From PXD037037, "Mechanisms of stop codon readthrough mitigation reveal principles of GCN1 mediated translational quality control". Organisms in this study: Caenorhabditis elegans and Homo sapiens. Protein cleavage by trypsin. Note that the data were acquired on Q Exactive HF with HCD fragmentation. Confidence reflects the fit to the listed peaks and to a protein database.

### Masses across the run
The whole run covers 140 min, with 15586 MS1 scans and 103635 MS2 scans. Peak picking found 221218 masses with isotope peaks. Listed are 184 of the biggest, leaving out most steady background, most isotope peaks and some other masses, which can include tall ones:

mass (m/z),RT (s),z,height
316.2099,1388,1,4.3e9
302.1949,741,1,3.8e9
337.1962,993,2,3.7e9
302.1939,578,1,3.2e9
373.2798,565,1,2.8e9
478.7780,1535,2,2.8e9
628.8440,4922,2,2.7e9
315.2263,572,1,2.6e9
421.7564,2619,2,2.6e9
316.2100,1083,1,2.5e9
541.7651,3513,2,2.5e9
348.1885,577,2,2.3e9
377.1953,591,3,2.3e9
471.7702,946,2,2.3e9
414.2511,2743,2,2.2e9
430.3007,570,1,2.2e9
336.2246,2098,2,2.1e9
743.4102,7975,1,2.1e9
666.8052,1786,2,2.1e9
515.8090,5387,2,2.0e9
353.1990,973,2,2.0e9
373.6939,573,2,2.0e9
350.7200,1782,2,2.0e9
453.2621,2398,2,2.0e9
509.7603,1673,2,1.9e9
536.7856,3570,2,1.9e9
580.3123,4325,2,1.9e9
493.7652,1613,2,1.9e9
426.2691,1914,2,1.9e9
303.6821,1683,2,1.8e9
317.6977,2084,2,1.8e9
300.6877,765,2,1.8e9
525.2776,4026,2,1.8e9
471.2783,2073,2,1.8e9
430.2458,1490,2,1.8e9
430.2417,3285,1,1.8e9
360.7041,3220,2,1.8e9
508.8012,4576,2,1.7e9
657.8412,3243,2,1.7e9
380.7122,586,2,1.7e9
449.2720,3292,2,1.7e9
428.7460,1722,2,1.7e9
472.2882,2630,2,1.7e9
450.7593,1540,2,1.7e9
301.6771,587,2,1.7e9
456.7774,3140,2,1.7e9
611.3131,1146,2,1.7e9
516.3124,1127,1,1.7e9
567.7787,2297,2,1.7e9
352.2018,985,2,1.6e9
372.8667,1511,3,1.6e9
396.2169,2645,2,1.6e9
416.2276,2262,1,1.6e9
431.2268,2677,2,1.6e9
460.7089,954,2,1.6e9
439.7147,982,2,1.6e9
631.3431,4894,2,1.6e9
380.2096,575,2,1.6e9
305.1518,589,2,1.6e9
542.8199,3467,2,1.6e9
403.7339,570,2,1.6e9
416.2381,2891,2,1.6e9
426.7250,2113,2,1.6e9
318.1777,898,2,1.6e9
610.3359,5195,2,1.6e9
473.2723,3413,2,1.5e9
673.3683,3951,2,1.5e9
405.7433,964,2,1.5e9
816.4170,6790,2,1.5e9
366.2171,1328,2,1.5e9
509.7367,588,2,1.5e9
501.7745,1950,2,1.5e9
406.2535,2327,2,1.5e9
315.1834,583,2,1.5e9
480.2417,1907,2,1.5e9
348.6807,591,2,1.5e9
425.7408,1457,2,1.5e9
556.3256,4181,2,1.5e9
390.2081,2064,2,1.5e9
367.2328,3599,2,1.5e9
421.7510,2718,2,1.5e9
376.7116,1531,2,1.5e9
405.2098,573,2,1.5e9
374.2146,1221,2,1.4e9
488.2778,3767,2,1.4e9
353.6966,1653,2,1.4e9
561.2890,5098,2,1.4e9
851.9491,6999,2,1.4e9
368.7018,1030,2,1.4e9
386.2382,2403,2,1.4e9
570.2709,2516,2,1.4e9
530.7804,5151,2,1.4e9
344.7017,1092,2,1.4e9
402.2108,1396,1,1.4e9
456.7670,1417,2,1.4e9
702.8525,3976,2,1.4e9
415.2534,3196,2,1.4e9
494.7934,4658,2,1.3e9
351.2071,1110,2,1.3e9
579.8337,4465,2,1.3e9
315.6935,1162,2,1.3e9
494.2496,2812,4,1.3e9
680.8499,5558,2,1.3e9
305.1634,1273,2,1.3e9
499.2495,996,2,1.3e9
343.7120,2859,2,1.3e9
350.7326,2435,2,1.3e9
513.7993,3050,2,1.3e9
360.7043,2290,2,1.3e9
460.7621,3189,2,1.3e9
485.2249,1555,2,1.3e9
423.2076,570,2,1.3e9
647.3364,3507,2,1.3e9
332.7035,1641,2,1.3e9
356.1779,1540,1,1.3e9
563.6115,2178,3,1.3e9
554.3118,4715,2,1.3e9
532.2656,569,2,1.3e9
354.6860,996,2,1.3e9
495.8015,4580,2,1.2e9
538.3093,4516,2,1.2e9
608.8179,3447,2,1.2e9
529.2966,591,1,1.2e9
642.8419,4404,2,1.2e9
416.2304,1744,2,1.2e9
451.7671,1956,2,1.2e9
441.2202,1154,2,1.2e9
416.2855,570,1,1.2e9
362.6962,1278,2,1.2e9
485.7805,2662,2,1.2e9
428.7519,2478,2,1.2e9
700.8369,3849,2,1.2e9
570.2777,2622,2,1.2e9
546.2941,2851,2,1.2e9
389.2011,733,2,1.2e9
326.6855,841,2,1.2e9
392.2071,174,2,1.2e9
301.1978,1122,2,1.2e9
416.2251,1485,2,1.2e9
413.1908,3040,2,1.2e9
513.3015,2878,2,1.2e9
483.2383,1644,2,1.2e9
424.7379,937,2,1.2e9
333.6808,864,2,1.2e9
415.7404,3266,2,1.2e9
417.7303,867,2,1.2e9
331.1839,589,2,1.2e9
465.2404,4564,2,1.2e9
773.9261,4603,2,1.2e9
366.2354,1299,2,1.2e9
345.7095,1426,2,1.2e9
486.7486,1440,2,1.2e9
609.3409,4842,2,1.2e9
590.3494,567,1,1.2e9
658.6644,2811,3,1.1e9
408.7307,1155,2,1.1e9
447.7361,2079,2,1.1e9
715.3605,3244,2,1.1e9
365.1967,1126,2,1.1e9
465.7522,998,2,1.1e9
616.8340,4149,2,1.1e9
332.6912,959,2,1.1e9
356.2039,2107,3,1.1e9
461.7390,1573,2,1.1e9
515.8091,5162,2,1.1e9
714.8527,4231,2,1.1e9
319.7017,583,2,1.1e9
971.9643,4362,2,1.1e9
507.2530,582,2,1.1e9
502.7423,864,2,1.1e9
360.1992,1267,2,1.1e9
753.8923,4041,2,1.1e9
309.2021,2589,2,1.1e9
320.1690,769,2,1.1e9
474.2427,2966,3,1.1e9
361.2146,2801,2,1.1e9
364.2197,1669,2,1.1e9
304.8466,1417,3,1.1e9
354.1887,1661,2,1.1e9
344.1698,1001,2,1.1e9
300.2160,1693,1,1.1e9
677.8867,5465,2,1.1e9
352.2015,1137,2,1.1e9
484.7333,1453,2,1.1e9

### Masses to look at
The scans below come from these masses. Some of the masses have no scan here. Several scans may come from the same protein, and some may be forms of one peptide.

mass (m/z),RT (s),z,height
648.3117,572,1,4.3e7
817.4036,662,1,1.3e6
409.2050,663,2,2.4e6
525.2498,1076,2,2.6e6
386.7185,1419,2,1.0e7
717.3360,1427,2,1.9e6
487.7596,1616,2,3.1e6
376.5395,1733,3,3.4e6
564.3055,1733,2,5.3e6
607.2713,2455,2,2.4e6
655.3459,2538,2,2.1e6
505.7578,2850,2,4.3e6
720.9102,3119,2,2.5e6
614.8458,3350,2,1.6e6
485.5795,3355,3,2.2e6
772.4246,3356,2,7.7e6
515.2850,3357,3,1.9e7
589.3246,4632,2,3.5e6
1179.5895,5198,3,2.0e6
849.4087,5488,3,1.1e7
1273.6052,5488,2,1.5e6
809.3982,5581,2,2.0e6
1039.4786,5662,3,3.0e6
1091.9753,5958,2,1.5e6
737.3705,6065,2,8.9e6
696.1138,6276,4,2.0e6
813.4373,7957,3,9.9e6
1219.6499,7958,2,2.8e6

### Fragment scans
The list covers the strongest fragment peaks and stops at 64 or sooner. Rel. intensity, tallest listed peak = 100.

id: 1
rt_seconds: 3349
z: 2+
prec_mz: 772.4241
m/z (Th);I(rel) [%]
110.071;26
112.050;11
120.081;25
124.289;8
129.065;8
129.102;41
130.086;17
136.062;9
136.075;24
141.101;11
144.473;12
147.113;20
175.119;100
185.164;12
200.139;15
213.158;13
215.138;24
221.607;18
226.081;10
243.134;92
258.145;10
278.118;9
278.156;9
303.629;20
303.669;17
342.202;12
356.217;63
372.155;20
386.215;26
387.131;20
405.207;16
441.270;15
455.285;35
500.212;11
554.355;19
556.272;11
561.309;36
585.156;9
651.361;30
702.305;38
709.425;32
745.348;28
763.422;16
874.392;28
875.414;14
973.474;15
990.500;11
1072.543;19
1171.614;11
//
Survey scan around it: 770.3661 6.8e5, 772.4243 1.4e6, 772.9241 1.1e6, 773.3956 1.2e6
Fragment assignments: 175.119 is y1; 405.207 is y3; 561.309 is y4; 990.500 is y9; 651.361 is y12^2; 243.134 is b2; 356.217 is b3; 455.285 is b4; 554.355 is b5; 874.392 is y8-NH3; 973.474 is y9-NH3; 1072.543 is y10-NH3; 1171.614 is y11-NH3; 215.138 is a2; 763.422 is parent-H2O^2; 185.164 is internal-IV-CO; 213.158 is internal-IV; 258.145 is internal-VGT; 342.202 is internal-EIV; 441.270 is internal-EIVV
Match: IEIVVVGTGDRTER
Match probability: 0.99
Also possible: nothing close
Protein: NADH dehydrogenase [ubiquinone] 1 alpha subcomplex assembly factor 3 (NDUFAF3, Q9BU61, Homo sapiens)

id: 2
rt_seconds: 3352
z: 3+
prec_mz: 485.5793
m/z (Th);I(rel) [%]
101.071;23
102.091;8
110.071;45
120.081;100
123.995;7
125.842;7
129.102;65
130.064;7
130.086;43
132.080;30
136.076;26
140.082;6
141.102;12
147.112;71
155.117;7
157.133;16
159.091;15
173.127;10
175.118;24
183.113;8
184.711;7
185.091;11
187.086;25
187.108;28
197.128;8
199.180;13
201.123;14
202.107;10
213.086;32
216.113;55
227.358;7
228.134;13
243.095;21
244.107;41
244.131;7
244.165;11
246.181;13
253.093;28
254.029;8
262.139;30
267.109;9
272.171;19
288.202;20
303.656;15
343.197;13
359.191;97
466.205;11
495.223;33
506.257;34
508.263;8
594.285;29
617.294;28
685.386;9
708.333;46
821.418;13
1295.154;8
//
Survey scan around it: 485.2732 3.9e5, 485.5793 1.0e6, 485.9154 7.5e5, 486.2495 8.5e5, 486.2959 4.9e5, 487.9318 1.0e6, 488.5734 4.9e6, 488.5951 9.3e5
Fragment assignments: 147.112 is y1; 262.139 is y2; 359.191 is y3; 506.257 is y4; 495.223 is b4; 594.285 is b5; 708.333 is b6; 821.418 is b7; 129.102 is y1-H2O; 130.086 is y1-NH3; 244.131 is y2-H2O; 617.294 is y5-NH3; 185.091 is internal-PD-CO; 213.086 is internal-PD; 228.134 is internal-NI; 253.093 is internal-HD; 267.109 is internal-EH; 466.205 is internal-HDVN; 101.071 is imm. Q; 110.071 is imm. H; 120.081 is imm. F
Match: LEHDVNIQFPDK
Match probability: 0.99
Also possible: nothing close
Protein: Vigilin (HDLBP, Q00341, Homo sapiens)

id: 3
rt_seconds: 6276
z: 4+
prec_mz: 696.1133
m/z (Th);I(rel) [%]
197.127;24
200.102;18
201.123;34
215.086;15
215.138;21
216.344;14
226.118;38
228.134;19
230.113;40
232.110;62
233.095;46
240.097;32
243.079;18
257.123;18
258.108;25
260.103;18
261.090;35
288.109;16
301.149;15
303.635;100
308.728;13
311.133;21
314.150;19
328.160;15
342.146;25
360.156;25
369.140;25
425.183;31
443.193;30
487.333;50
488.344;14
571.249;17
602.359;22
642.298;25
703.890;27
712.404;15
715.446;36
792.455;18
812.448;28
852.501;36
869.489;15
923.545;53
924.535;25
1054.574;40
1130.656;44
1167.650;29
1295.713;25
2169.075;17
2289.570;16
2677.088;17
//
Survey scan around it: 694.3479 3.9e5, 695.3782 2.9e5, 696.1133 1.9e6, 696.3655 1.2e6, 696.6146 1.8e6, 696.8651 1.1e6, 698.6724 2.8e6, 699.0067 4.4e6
Fragment assignments: 487.333 is y4; 602.359 is y5; 715.446 is y6; 852.501 is y7; 923.545 is y8; 1054.574 is y9; 1167.650 is y10; 1295.713 is y11; 712.404 is y12^2; 812.448 is y14^2; 261.090 is b2; 360.156 is b3; 703.890 is y12-NH3^2; 243.079 is b2-H2O; 342.146 is b3-H2O; 443.193 is b4-H2O; 571.249 is b5-H2O; 642.298 is b6-H2O; 233.095 is a2; 197.127 is internal-IT-H2O; 200.102 is internal-QA; 201.123 is internal-VT; 215.138 is internal-IT; 228.134 is internal-VQ; 230.113 is internal-TQ; 240.097 is internal-QE-H2O; 257.123 is internal-QQ; 258.108 is internal-QE; 301.149 is internal-TQA; 328.160 is internal-QAQ
Match: EMVTQAQQEITVQQLMAHLDAIRK
Match probability: 0.99
Also possible: nothing close
Protein: Coiled-coil domain-containing protein 90B, mitochondrial (CCDC90B, Q9GZT6, Homo sapiens)

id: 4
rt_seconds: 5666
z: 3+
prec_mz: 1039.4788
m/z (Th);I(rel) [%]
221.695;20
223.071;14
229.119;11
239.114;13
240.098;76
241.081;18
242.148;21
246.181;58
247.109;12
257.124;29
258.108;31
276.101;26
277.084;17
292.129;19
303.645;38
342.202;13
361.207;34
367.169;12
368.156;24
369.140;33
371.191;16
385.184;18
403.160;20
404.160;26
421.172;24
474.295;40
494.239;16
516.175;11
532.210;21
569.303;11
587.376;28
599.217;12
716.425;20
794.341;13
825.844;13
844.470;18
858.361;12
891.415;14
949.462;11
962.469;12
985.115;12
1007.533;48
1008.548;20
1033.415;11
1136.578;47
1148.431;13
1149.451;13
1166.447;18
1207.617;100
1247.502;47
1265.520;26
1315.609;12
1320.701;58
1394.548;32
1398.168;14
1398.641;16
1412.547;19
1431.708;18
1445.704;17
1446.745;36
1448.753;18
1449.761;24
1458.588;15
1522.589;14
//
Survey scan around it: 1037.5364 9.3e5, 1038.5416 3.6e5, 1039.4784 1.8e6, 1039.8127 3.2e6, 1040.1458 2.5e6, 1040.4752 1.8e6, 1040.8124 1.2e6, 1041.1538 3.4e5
Fragment assignments: 246.181 is y2; 361.207 is y3; 474.295 is y4; 587.376 is y5; 716.425 is y6; 844.470 is y7; 1007.533 is y8; 1136.578 is y9; 1207.617 is y10; 1320.701 is y11; 1448.753 is y12; 258.108 is b2; 1166.447 is b9; 1265.520 is b10; 1412.547 is b11; 240.098 is b2-H2O; 241.081 is b2-NH3; 369.140 is b3-H2O; 516.175 is b4-H2O; 1033.415 is b8-H2O; 1148.431 is b9-H2O; 1247.502 is b10-H2O; 1394.548 is b11-H2O; 1522.589 is b12-H2O; 825.844 is b13-H2O^2; 229.119 is internal-LD; 242.148 is internal-QL; 247.109 is internal-VM(+15.99); 257.124 is internal-QQ; 276.101 is internal-M(+15.99)Q; 277.084 is internal-EM(+15.99); 292.129 is internal-YQ; 342.202 is internal-LLD; 371.191 is internal-QEL; 385.184 is internal-QQQ; 403.160 is internal-EYQ-H2O; 404.160 is internal-M(+15.99)QQ; 421.172 is internal-EYQ; 1449.761 is y12 isotope
Match: EQEM(+15.99)TEMRDVM(+15.99)QQQLAEYQELLDVK
Match probability: 0.95
Also possible: nothing close
Protein: Lamin-B2 (LMNB2, Q03252, Homo sapiens)

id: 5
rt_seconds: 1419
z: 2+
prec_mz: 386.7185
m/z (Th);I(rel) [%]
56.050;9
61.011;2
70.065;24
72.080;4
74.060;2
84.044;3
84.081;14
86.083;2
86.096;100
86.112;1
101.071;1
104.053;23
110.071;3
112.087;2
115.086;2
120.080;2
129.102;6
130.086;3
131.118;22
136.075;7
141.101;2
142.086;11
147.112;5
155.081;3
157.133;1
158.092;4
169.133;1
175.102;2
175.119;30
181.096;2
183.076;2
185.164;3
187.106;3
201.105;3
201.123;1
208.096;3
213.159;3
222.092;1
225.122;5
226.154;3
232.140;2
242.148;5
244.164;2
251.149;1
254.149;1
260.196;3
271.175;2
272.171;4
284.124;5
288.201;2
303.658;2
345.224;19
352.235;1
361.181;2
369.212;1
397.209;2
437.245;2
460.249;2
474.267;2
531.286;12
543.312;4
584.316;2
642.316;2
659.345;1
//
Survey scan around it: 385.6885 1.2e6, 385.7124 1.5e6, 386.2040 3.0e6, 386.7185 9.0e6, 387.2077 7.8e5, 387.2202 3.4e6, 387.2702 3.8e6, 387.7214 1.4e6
Fragment assignments: 175.119 is y1; 288.201 is y2; 345.224 is y3; 460.249 is y4; 531.286 is y5; 659.345 is y6; 242.148 is b2; 158.092 is y1-NH3; 271.175 is y2-NH3; 642.316 is y6-NH3; 225.122 is b2-NH3; 84.044 is imm. Q-NH3; 86.096 is imm. L/I; 101.071 is imm. Q; 112.087 is imm. R-NH3
Match: LQADGLR
Match probability: 0.99
Also possible: nothing close
Protein: Mitochondrial basic amino acids transporter (SLC25A29, Q8N8R3, Homo sapiens) (or a close relative)

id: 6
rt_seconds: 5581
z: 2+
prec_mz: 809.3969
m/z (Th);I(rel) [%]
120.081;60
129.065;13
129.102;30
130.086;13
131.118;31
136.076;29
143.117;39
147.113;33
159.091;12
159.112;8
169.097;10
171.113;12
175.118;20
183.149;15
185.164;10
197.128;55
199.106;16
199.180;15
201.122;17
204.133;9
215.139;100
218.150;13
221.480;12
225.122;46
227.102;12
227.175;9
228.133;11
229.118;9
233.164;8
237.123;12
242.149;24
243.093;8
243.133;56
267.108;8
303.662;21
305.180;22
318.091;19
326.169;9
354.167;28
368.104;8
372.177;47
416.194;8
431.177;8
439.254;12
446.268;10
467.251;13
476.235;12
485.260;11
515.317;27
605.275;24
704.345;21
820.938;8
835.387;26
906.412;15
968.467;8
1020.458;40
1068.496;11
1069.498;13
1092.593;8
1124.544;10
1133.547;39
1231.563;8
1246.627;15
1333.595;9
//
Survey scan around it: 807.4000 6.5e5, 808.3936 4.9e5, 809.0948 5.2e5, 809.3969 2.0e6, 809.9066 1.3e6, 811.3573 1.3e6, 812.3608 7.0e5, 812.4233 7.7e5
Fragment assignments: 147.113 is y1; 218.150 is y2; 476.235 is y4; 605.275 is y5; 704.345 is y6; 835.387 is y7; 906.412 is y8; 1020.458 is y9; 1133.547 is y10; 1246.627 is y11; 243.133 is b2; 372.177 is b3; 485.260 is b4; 129.102 is y1-H2O; 130.086 is y1-NH3; 201.122 is y2-NH3; 225.122 is b2-H2O; 354.167 is b3-H2O; 467.251 is b4-H2O; 215.139 is a2; 199.180 is internal-II-CO; 227.175 is internal-II; 228.133 is internal-IN; 229.118 is internal-VE; 416.194 is internal-NAMV
Match: EIEIINAMVEEEAK
Match probability: 0.90
Also possible: nothing close
Protein: TBC1 domain family member 31 (TBC1D31, Q96DN5, Homo sapiens)

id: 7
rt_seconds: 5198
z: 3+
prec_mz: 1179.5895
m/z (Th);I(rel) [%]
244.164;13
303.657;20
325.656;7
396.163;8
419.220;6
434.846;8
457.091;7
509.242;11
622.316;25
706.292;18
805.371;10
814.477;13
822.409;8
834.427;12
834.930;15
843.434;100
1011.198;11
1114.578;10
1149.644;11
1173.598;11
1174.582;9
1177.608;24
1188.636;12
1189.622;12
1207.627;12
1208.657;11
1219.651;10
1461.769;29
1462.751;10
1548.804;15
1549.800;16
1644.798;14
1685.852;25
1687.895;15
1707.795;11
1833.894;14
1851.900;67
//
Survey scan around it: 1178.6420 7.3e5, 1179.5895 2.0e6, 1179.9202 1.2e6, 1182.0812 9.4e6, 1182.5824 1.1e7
Fragment assignments: 1461.769 is y14; 1548.804 is y15; 1685.852 is y16; 843.434 is y16^2; 1644.798 is y31^2; 805.371 is b15^2; 1851.900 is b17; 622.316 is y12-H2O^2; 834.930 is y16-NH3^2; 834.427 is b7-H2O; 1833.894 is b17-H2O; 1173.598 is parent-H2O^3; 1549.800 is y15 isotope
Match: FTQSM(+15.99)KLDGELGGQTLEHSTVLGLPAGAEERAR, carrying a sodium ion in place of a proton (+21.982 Da) at an undetermined site
Match probability: 0.40
Also possible: anything else (prob. 0.60)
Protein: Gamma-tubulin complex component 2 (TUBGCP2, Q9BSJ2, Homo sapiens), if the peptide is right

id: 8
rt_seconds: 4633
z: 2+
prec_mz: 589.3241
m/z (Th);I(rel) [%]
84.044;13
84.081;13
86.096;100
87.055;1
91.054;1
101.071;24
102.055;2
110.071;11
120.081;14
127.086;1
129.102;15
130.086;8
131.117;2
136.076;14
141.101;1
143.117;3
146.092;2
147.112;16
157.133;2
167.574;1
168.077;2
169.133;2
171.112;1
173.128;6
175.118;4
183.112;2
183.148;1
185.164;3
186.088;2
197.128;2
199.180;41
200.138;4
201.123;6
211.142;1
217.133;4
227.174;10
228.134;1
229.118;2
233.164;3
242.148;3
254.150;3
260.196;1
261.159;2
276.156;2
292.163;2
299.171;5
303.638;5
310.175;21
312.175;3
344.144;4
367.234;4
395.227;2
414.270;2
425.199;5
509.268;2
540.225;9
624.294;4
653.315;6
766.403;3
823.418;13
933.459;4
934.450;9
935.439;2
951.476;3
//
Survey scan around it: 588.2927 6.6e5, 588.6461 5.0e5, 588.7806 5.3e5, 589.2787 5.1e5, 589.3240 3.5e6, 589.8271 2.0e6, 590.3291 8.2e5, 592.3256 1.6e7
Fragment assignments: 147.112 is y1; 310.175 is y2; 425.199 is y3; 540.225 is y4; 653.315 is y5; 766.403 is y6; 823.418 is y7; 951.476 is y8; 227.174 is b2; 129.102 is y1-H2O; 130.086 is y1-NH3; 292.163 is y2-H2O; 933.459 is y8-H2O; 934.450 is y8-NH3; 395.227 is b4-NH3; 199.180 is a2; 143.117 is internal-GL-CO; 171.112 is internal-GL; 186.088 is internal-QG; 201.123 is internal-ID-CO; 229.118 is internal-ID; 242.148 is internal-LQ; 299.171 is internal-LQG; 344.144 is internal-IDD; 84.044 is imm. Q-NH3; 84.081 is imm. K-NH3; 86.096 is imm. L/I; 101.071 is imm. Q; 136.076 is imm. Y
Match: LLQGLIDDYK
Match probability: 0.99
Also possible: nothing close
Protein: Zinc finger CCCH domain-containing protein 3 (ZC3H3, Q8IXZ2, Homo sapiens)

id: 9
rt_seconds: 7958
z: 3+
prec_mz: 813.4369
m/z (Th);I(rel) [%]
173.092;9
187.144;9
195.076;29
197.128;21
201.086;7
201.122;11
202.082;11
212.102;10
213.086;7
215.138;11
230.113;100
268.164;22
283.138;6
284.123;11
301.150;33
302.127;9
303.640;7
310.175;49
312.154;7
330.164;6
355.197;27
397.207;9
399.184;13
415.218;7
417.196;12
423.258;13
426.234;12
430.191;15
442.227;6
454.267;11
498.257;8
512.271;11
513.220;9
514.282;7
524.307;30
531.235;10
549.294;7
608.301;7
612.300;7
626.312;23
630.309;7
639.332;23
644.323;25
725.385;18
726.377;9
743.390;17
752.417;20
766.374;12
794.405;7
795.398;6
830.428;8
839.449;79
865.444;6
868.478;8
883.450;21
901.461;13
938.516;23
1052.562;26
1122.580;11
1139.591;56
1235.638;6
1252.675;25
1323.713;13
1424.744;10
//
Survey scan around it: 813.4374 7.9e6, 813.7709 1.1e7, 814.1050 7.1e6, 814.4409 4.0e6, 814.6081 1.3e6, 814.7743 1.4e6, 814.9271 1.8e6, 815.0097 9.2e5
Fragment assignments: 310.175 is y2; 423.258 is y3; 524.307 is y4; 639.332 is y5; 752.417 is y6; 839.449 is y7; 938.516 is y8; 1052.562 is y9; 1139.591 is y10; 1252.675 is y11; 1323.713 is y12; 230.113 is b2; 301.150 is b3; 430.191 is b4; 531.235 is b5; 644.323 is b6; 743.390 is b7; 830.428 is b8; 901.461 is b9; 1235.638 is y11-NH3; 212.102 is b2-H2O; 213.086 is b2-NH3; 283.138 is b3-H2O; 284.123 is b3-NH3; 626.312 is b6-H2O; 725.385 is b7-H2O; 883.450 is b9-H2O; 173.092 is internal-TA; 187.144 is internal-TI-CO; 197.128 is internal-TI-H2O; 201.086 is internal-AE; 201.122 is internal-LS; 202.082 is internal-SN; 215.138 is internal-TI; 312.154 is internal-LDT-H2O; 330.164 is internal-LDT; 415.218 is internal-AETI; 417.196 is internal-SLDT
Match: TQAETIVSALTALSNVSLDTIYK
Match probability: 0.99
Also possible: nothing close
Protein: Coiled-coil domain-containing protein 90B, mitochondrial (CCDC90B, Q9GZT6, Homo sapiens)

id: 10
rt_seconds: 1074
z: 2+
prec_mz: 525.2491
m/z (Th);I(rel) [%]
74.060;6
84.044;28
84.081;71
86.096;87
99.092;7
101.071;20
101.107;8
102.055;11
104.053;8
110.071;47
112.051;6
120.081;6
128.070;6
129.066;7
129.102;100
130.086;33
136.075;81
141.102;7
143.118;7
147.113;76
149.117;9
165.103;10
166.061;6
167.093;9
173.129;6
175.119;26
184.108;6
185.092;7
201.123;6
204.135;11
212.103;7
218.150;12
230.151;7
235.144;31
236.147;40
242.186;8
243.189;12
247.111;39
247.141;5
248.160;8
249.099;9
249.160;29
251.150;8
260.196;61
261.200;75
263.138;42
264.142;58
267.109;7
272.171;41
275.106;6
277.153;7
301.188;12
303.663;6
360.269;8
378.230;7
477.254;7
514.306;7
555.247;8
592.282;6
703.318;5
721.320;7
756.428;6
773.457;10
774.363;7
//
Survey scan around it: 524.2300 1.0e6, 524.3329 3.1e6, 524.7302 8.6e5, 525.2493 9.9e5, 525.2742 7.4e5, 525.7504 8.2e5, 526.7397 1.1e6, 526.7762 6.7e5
Fragment assignments: 147.113 is y1; 218.150 is y2; 477.254 is y4; 592.282 is y5; 721.320 is y6; 129.102 is y1-H2O; 130.086 is y1-NH3; 201.123 is y2-NH3; 703.318 is y6-H2O; 212.103 is b2-H2O; 555.247 is b5-H2O; 101.071 is a1; 301.188 is a3; 74.060 is imm. T; 84.044 is imm. E-H2O; 84.081 is imm. K-NH3; 101.107 is imm. K; 102.055 is imm. E; 104.053 is imm. M
Match: QTVEDMQAK
Match probability: 0.99
Also possible: nothing close
Protein: TBC1 domain family member 31 (TBC1D31, Q96DN5, Homo sapiens)

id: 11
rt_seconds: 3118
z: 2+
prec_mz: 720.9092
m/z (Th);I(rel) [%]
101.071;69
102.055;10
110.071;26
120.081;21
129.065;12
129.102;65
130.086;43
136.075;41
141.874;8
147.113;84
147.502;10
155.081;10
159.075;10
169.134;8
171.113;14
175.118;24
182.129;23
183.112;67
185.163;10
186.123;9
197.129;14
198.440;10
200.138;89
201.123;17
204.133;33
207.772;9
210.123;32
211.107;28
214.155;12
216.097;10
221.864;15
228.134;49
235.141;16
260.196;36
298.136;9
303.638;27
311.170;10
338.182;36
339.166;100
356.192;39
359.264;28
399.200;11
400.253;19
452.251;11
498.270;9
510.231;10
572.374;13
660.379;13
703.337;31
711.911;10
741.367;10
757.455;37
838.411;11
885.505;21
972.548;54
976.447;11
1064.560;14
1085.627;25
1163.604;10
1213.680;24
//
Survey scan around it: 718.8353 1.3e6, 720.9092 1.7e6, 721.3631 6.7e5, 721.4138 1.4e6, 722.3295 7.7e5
Fragment assignments: 147.113 is y1; 260.196 is y2; 359.264 is y3; 572.374 is y5; 757.455 is y7; 885.505 is y8; 972.548 is y9; 1085.627 is y10; 1213.680 is y11; 228.134 is b2; 356.192 is b3; 129.102 is y1-H2O; 130.086 is y1-NH3; 210.123 is b2-H2O; 211.107 is b2-NH3; 338.182 is b3-H2O; 339.166 is b3-NH3; 452.251 is b4-NH3; 1163.604 is b11-H2O; 101.071 is a1; 200.138 is a2; 711.911 is parent-H2O^2; 183.112 is internal-LS-H2O; 201.123 is internal-LS; 216.097 is internal-SQ; 399.200 is internal-GQNV
Match: QVQLSQGQNVVIK
Match probability: 0.99
Also possible: nothing close
Protein: Zinc finger CCCH domain-containing protein 3 (ZC3H3, Q8IXZ2, Homo sapiens)

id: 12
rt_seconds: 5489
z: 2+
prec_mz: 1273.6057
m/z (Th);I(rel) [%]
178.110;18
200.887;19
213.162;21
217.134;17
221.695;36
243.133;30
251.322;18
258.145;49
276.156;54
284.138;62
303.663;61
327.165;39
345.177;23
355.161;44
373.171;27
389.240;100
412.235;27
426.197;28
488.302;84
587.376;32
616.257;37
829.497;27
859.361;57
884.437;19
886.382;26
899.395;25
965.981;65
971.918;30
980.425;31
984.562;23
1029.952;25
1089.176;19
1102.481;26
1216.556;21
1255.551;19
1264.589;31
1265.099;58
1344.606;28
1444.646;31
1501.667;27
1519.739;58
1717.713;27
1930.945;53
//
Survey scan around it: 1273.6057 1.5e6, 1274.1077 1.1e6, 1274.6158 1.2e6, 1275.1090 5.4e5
Fragment assignments: 276.156 is y2; 389.240 is y3; 488.302 is y4; 587.376 is y5; 829.497 is y7; 1519.739 is y13; 1930.945 is y16; 965.981 is y16^2; 373.171 is b4; 616.257 is b7; 899.395 is b9; 1501.667 is b14; 1717.713 is b16; 859.361 is b16^2; 980.425 is b18^2; 1029.952 is b19^2; 258.145 is y2-H2O; 355.161 is b4-H2O; 426.197 is b5-H2O; 971.918 is b18-NH3^2; 345.177 is a4; 1264.589 is parent-H2O^2; 1265.099 is parent-NH3^2; 243.133 is internal-LE; 284.138 is internal-PW; 412.235 is internal-PWK
Match: ESGVAGDPWKEETDTDLEVVLEK
Match probability: 0.90
Also possible: nothing close
Protein: Lysine-rich nucleolar protein 1 (KNOP1, Q1ED39, Homo sapiens)

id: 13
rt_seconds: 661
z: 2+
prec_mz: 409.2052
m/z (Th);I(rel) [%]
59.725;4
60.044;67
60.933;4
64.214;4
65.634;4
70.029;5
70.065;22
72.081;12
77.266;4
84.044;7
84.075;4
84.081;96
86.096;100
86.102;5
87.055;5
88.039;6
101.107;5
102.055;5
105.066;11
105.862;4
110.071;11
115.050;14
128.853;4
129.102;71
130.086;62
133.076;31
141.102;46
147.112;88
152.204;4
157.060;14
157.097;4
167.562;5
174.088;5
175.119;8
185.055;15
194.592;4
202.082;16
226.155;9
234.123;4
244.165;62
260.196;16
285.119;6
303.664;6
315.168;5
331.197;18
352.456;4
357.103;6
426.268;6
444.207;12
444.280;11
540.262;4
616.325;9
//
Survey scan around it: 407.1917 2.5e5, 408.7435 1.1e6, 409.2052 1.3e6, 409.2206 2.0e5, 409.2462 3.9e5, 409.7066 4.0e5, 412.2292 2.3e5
Fragment assignments: 147.112 is y1; 244.165 is y2; 331.197 is y3; 444.280 is y4; 616.325 is y6; 202.082 is b2; 129.102 is y1-H2O; 130.086 is y1-NH3; 226.155 is y2-H2O; 426.268 is y4-H2O; 185.055 is b2-NH3; 357.103 is b4-NH3; 60.044 is a1; 174.088 is a2; 70.065 is imm. P; 84.081 is imm. K-NH3; 86.096 is imm. L/I; 87.055 is imm. N; 88.039 is imm. D; 101.107 is imm. K
Match: SNGDLSPK
Match probability: 0.99
Also possible: nothing close
Protein: MARCKS-related protein (MARCKSL1, P49006, Homo sapiens)

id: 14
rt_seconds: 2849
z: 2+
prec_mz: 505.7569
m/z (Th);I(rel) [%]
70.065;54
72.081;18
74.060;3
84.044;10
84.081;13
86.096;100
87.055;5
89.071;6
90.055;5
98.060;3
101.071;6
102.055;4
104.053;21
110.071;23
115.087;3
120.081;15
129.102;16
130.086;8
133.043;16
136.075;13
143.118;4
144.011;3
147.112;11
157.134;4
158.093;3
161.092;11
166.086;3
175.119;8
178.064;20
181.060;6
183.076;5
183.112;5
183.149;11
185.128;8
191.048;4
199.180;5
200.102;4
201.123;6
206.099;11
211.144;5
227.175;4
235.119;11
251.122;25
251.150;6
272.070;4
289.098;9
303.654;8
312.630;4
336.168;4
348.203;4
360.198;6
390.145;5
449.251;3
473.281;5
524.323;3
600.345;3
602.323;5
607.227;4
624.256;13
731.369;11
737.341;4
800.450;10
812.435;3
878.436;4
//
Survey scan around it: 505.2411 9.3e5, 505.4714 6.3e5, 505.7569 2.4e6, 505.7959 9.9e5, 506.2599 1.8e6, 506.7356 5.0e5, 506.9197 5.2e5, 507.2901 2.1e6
Fragment assignments: 90.055 is y1; 161.092 is y2; 524.323 is y5; 289.098 is b2; 390.145 is b3; 624.256 is b5; 312.630 is b5^2; 737.341 is b6; 272.070 is b2-NH3; 607.227 is b5-NH3; 133.043 is a1; 336.168 is internal-TPH; 348.203 is internal-PHL; 449.251 is internal-TPHL; 70.065 is imm. P; 74.060 is imm. T; 84.044 is imm. Q-NH3; 86.096 is imm. L/I; 101.071 is imm. Q; 110.071 is imm. H
Match: C(+57.02)QTPHLLAA
Match probability: 0.99
Also possible: nothing close
Protein: TBC1 domain family member 31 (TBC1D31, Q96DN5, Homo sapiens)

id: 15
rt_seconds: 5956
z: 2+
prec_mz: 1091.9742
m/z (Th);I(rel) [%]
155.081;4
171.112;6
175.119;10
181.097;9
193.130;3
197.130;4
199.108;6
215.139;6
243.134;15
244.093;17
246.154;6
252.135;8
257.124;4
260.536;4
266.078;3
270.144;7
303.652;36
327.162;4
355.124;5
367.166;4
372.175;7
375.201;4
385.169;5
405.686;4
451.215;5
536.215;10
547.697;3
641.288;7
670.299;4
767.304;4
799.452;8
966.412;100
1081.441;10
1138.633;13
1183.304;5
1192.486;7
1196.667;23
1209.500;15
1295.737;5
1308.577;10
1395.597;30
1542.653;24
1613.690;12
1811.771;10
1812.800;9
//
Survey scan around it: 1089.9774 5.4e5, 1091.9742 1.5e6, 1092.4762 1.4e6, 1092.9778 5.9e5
Fragment assignments: nothing assigned
Match: unidentified

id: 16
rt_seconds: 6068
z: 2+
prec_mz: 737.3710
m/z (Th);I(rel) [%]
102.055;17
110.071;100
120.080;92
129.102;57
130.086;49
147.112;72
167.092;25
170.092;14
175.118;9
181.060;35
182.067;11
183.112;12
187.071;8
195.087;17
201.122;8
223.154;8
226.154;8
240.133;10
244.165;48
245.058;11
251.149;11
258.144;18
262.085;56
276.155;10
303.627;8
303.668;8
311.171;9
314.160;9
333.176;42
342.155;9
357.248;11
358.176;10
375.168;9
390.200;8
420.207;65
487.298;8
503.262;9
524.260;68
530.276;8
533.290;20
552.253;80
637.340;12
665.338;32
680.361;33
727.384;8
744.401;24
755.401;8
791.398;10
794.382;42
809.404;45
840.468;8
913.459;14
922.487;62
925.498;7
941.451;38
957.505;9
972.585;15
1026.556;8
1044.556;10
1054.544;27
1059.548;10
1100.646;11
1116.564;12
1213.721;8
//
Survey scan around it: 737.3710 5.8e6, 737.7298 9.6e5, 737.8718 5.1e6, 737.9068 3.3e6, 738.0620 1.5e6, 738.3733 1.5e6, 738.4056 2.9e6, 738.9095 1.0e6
Fragment assignments: 147.112 is y1; 276.155 is y2; 333.176 is y3; 420.207 is y4; 533.290 is y5; 680.361 is y6; 809.404 is y7; 922.487 is y8; 1059.548 is y9; 530.276 is y9^2; 1116.564 is y10; 358.176 is b3; 552.253 is b5; 665.338 is b6; 794.382 is b7; 941.451 is b8; 129.102 is y1-H2O; 130.086 is y1-NH3; 258.144 is y2-H2O; 791.398 is y7-H2O; 183.112 is a2; 524.260 is a5; 913.459 is a8; 167.092 is internal-GH-CO; 187.071 is internal-GE; 195.087 is internal-GH; 201.122 is internal-LS; 223.154 is internal-HL-CO; 251.149 is internal-HL; 342.155 is internal-FGH; 390.200 is internal-LEF; 102.055 is imm. E; 110.071 is imm. H; 120.080 is imm. F
Match: (-17.03)-QVFGHLEFLSGEK
Match probability: 0.99
Also possible: nothing close
Protein: Lysine-rich nucleolar protein 1 (KNOP1, Q1ED39, Homo sapiens)

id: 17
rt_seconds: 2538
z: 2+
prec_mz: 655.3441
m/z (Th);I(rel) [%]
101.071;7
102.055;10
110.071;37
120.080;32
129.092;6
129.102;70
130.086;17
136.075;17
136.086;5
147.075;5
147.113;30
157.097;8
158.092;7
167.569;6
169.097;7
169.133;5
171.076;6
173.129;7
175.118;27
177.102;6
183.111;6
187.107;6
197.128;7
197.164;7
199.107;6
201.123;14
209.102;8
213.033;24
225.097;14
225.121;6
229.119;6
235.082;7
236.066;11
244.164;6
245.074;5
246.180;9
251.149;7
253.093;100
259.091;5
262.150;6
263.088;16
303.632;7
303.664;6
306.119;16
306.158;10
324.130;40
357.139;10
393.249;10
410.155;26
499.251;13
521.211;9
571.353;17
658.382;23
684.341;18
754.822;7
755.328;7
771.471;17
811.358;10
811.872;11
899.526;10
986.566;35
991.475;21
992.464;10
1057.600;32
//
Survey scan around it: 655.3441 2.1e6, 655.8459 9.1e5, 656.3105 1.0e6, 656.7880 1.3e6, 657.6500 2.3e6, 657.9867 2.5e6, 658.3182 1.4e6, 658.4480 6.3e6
Fragment assignments: 175.118 is y1; 262.150 is y2; 571.353 is y5; 658.382 is y6; 771.471 is y7; 899.526 is y8; 986.566 is y9; 1057.600 is y10; 253.093 is b2; 324.130 is b3; 158.092 is y1-NH3; 235.082 is b2-H2O; 306.119 is b3-H2O; 521.211 is b5-H2O; 225.097 is a2; 169.133 is internal-PV-CO; 173.129 is internal-LS-CO; 183.111 is internal-LS-H2O; 197.128 is internal-PV; 201.123 is internal-LS; 209.102 is internal-HA; 101.071 is imm. Q; 110.071 is imm. H
Match: DHASQLSPVLSR
Match probability: 0.99
Also possible: nothing close
Protein: Zinc finger CCCH domain-containing protein 3 (ZC3H3, Q8IXZ2, Homo sapiens)

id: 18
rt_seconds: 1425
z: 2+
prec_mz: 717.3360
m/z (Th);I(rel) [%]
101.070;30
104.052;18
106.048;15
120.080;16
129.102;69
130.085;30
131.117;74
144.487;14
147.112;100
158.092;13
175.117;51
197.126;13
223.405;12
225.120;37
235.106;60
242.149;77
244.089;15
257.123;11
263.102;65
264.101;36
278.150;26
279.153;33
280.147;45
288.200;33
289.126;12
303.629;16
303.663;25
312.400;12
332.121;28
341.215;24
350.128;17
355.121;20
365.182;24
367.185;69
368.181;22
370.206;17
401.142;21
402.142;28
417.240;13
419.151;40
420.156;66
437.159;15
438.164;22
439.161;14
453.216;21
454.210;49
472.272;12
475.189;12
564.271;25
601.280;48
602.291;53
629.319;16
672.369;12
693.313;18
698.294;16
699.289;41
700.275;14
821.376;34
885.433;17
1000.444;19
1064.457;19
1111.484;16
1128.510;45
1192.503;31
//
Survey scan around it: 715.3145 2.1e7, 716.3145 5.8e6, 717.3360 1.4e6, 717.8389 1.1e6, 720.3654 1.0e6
Fragment assignments: 175.117 is y1; 288.200 is y2; 417.240 is y3; 564.271 is y4; 693.313 is y5; 821.376 is y6; 1064.457 is y8; 1192.503 is y9; 242.149 is b2; 370.206 is b3; 158.092 is y1-NH3; 629.319 is y5-CH4SO; 885.433 is y7-CH4SO; 1128.510 is y9-CH4SO; 225.120 is b2-NH3; 101.070 is imm. Q; 104.052 is imm. M
Match: LQQDQQEM(+15.99)ELR
Match probability: 0.99
Also possible: nothing close
Protein: TBC1 domain family member 31 (TBC1D31, Q96DN5, Homo sapiens)

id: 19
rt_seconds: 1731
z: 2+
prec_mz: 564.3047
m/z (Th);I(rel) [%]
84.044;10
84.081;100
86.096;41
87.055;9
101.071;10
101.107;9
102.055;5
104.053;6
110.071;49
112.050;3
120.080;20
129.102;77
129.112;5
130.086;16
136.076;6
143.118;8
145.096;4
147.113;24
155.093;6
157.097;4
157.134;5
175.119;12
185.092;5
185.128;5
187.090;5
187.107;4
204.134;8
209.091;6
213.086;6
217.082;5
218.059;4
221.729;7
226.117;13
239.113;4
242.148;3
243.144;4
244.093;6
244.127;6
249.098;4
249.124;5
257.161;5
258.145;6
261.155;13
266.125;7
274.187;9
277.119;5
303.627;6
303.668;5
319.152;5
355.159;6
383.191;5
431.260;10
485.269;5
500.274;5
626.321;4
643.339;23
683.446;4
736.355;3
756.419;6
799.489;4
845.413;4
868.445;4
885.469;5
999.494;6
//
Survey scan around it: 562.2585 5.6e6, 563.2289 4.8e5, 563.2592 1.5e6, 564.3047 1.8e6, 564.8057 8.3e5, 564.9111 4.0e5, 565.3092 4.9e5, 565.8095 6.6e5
Fragment assignments: 147.113 is y1; 261.155 is y2; 431.260 is y4; 643.339 is y6; 756.419 is y7; 885.469 is y8; 243.144 is b2; 485.269 is b4; 129.102 is y1-H2O; 130.086 is y1-NH3; 244.127 is y2-NH3; 868.445 is y8-NH3; 226.117 is b2-NH3; 355.159 is b3-NH3; 736.355 is b7-H2O; 101.107 is a1; 383.191 is internal-LPDG; 84.044 is imm. E-H2O; 84.081 is imm. K-NH3; 86.096 is imm. L/I; 87.055 is imm. N; 102.055 is imm. E
Match: KNELPDGLNK
Match probability: 0.99
Also possible: nothing close
Protein: TBC1 domain family member 31 (TBC1D31, Q96DN5, Homo sapiens)

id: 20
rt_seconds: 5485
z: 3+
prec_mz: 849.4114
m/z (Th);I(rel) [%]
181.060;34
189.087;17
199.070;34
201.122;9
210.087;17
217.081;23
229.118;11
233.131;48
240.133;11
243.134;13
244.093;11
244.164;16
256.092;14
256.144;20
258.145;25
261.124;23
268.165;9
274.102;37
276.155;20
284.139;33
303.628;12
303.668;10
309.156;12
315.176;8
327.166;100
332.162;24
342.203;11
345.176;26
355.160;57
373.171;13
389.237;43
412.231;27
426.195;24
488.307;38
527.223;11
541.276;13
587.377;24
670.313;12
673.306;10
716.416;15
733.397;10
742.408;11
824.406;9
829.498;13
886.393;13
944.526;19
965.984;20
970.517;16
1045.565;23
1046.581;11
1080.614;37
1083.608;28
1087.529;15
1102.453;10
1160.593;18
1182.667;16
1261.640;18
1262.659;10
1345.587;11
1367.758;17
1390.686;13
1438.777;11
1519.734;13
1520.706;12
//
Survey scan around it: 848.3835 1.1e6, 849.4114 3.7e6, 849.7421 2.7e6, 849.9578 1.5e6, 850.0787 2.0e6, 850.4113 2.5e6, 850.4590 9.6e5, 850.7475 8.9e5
The same neutral mass as scan 12, at another charge and at about the same time. Shared peaks include that scan's b4, y2, y3, y4, y5, y7, y13 and y16^2.
Fragment assignments: 276.155 is y2; 389.237 is y3; 488.307 is y4; 587.377 is y5; 716.416 is y6; 829.498 is y7; 944.526 is y8; 1045.565 is y9; 1160.593 is y10; 1261.640 is y11; 1390.686 is y12; 1519.734 is y13; 824.406 is y14^2; 965.984 is y16^2; 1087.529 is y19^2; 217.081 is b2; 274.102 is b3; 373.171 is b4; 258.145 is y2-H2O; 199.070 is b2-H2O; 256.092 is b3-H2O; 355.160 is b4-H2O; 426.195 is b5-H2O; 189.087 is a2; 345.176 is a4; 201.122 is internal-DL-CO; 229.118 is internal-DL; 243.134 is internal-LE; 244.093 is internal-AGD; 256.144 is internal-PW-CO; 284.139 is internal-PW; 342.203 is internal-LEV; 412.231 is internal-PWK; 541.276 is internal-PWKE; 670.313 is internal-PWKEE
Match: ESGVAGDPWKEETDTDLEVVLEK
Match probability: 0.99
Also possible: nothing close
Protein: Lysine-rich nucleolar protein 1 (KNOP1, Q1ED39, Homo sapiens)

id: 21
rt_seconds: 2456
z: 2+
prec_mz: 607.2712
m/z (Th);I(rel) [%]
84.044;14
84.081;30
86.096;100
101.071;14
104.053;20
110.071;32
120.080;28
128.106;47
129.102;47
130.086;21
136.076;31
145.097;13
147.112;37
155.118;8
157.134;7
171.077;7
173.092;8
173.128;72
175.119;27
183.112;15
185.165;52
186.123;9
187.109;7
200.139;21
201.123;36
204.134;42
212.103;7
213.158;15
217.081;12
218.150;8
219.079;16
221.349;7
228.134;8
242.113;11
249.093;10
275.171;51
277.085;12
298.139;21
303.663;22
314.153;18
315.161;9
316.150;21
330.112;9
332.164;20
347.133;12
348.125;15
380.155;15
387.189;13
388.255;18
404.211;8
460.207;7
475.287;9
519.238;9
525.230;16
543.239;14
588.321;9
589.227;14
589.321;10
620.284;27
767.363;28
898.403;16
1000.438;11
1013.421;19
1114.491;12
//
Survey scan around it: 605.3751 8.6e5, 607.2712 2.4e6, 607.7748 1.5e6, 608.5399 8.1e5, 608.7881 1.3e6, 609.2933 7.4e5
Fragment assignments: 147.112 is y1; 404.211 is y3; 519.238 is y4; 620.284 is y5; 767.363 is y6; 898.403 is y7; 1013.421 is y8; 201.123 is b2; 316.150 is b3; 129.102 is y1-H2O; 130.086 is y1-NH3; 387.189 is y3-NH3; 183.112 is b2-H2O; 298.139 is b3-H2O; 173.128 is a2; 84.044 is imm. E-H2O; 84.081 is imm. K-NH3; 101.071 is imm. Q; 104.053 is imm. M; 120.080 is imm. F
Match: VTDMFTDQEK
Match probability: 0.99
Also possible: nothing close
Protein: Coiled-coil domain-containing protein 90B, mitochondrial (CCDC90B, Q9GZT6, Homo sapiens)

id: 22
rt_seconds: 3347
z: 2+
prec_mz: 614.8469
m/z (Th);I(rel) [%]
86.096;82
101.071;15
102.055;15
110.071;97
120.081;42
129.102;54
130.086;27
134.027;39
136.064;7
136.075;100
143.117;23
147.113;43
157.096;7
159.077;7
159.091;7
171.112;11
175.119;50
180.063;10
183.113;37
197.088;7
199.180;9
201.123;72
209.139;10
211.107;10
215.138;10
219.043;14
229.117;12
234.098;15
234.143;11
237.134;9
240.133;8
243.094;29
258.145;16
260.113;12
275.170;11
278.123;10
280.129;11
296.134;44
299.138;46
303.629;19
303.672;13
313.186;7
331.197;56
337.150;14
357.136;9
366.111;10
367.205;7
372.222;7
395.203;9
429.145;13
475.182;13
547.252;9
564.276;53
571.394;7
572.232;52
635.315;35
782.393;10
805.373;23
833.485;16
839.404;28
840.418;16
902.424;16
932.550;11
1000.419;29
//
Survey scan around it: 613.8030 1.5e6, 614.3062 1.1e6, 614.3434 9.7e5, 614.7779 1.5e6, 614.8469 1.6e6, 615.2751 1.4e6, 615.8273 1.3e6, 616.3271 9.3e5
Fragment assignments: 147.113 is y1; 275.170 is y2; 833.485 is y7; 932.550 is y8; 159.077 is b2; 296.134 is b3; 395.203 is b4; 129.102 is y1-H2O; 130.086 is y1-NH3; 258.145 is y2-NH3; 278.123 is b3-H2O; 367.205 is a4; 86.096 is imm. L/I; 101.071 is imm. Q; 110.071 is imm. H; 120.081 is imm. F
Match: GTHVAFLNLQK via the M+1 peak
Match probability: 0.98
Also possible: nothing close
Protein: TBC1 domain family member 31 (TBC1D31, Q96DN5, Homo sapiens)

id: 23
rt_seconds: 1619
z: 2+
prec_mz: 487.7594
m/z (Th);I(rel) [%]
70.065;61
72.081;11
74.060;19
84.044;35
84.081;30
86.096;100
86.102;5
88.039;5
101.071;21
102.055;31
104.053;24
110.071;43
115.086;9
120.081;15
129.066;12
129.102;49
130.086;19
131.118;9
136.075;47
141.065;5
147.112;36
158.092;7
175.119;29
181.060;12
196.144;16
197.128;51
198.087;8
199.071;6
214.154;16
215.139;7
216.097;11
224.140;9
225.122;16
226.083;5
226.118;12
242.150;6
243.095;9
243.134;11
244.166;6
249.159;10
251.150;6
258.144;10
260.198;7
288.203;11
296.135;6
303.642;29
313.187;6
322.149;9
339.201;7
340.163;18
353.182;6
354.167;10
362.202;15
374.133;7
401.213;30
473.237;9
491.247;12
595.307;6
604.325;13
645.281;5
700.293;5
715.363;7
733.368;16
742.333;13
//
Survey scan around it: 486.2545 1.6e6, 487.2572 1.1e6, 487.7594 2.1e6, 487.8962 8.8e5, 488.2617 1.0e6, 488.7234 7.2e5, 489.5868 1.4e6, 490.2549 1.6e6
Fragment assignments: 147.112 is y1; 362.202 is y3; 491.247 is y4; 604.325 is y5; 733.368 is y6; 242.150 is b2; 129.102 is y1-H2O; 130.086 is y1-NH3; 258.144 is y2-NH3; 473.237 is y4-H2O; 715.363 is y6-H2O; 224.140 is b2-H2O; 225.122 is b2-NH3; 353.182 is b3-H2O; 354.167 is b3-NH3; 595.307 is b5-H2O; 101.071 is a1; 214.154 is a2; 84.044 is imm. E-H2O; 84.081 is imm. K-NH3; 86.096 is imm. L/I; 102.055 is imm. E
Match: QLELESQK
Match probability: 0.99
Also possible: nothing close
Protein: TBC1 domain family member 31 (TBC1D31, Q96DN5, Homo sapiens)

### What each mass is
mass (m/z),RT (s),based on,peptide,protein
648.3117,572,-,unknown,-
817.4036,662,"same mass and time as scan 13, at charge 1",SNGDLSPK,MARCKSL1
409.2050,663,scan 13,SNGDLSPK,MARCKSL1
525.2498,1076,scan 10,QTVEDMQAK,TBC1D31
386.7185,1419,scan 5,LQADGLR,SLC25A29 (or a close relative)
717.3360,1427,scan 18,LQQDQQEM(+15.99)ELR,TBC1D31
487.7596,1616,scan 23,QLELESQK,TBC1D31
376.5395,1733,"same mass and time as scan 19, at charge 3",KNELPDGLNK,TBC1D31
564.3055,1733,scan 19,KNELPDGLNK,TBC1D31
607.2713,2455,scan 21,VTDMFTDQEK,CCDC90B
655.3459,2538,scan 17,DHASQLSPVLSR,ZC3H3
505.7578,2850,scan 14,C(+57.02)QTPHLLAA,TBC1D31
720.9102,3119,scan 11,QVQLSQGQNVVIK,ZC3H3
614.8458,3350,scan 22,GTHVAFLNLQK via the M+1 peak,TBC1D31
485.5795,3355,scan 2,LEHDVNIQFPDK,HDLBP
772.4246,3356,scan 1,IEIVVVGTGDRTER,NDUFAF3
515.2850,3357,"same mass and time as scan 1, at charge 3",IEIVVVGTGDRTER,NDUFAF3
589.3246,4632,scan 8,LLQGLIDDYK,ZC3H3
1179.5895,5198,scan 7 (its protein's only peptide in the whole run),"FTQSM(+15.99)KLDGELGGQTLEHSTVLGLPAGAEERAR and a sodium ion in place of a proton (+21.982 Da), position not fixed by the fragments (only a guess)","TUBGCP2, if the peptide is right (rests on one peptide)"
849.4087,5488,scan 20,ESGVAGDPWKEETDTDLEVVLEK,KNOP1
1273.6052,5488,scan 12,ESGVAGDPWKEETDTDLEVVLEK,KNOP1
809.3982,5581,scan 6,EIEIINAMVEEEAK,TBC1D31
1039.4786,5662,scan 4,EQEM(+15.99)TEMRDVM(+15.99)QQQLAEYQELLDVK,LMNB2
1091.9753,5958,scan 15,unknown,-
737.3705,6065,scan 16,(-17.03)-QVFGHLEFLSGEK,KNOP1
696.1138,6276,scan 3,EMVTQAQQEITVQQLMAHLDAIRK,CCDC90B
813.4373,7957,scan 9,TQAETIVSALTALSNVSLDTIYK,CCDC90B
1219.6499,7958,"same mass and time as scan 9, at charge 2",TQAETIVSALTALSNVSLDTIYK,CCDC90B

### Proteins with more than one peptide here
- Scans 3, 9 and 21: 3 peptides of Coiled-coil domain-containing protein 90B, mitochondrial (CCDC90B, Q9GZT6, Homo sapiens). These scans cover residues 78-124 and 177-186 of its 254 residues.
- Scans 6, 10, 14, 18, 19, 22 and 23: 7 peptides of TBC1 domain family member 31 (TBC1D31, Q96DN5, Homo sapiens). These scans cover residues 403-412, 454-464, 707-715, 783-793, 821-828, 931-944 and 1058-1066 of its 1066 residues.
- Scans 8, 11 and 17: 3 peptides of Zinc finger CCCH domain-containing protein 3 (ZC3H3, Q8IXZ2, Homo sapiens). These scans cover residues 13-22, 114-126 and 402-413 of its 948 residues.
- Scans 12, 16 and 20: 2 peptides of Lysine-rich nucleolar protein 1 (KNOP1, Q1ED39, Homo sapiens). These scans cover residues 102-114 and 296-318 of its 458 residues.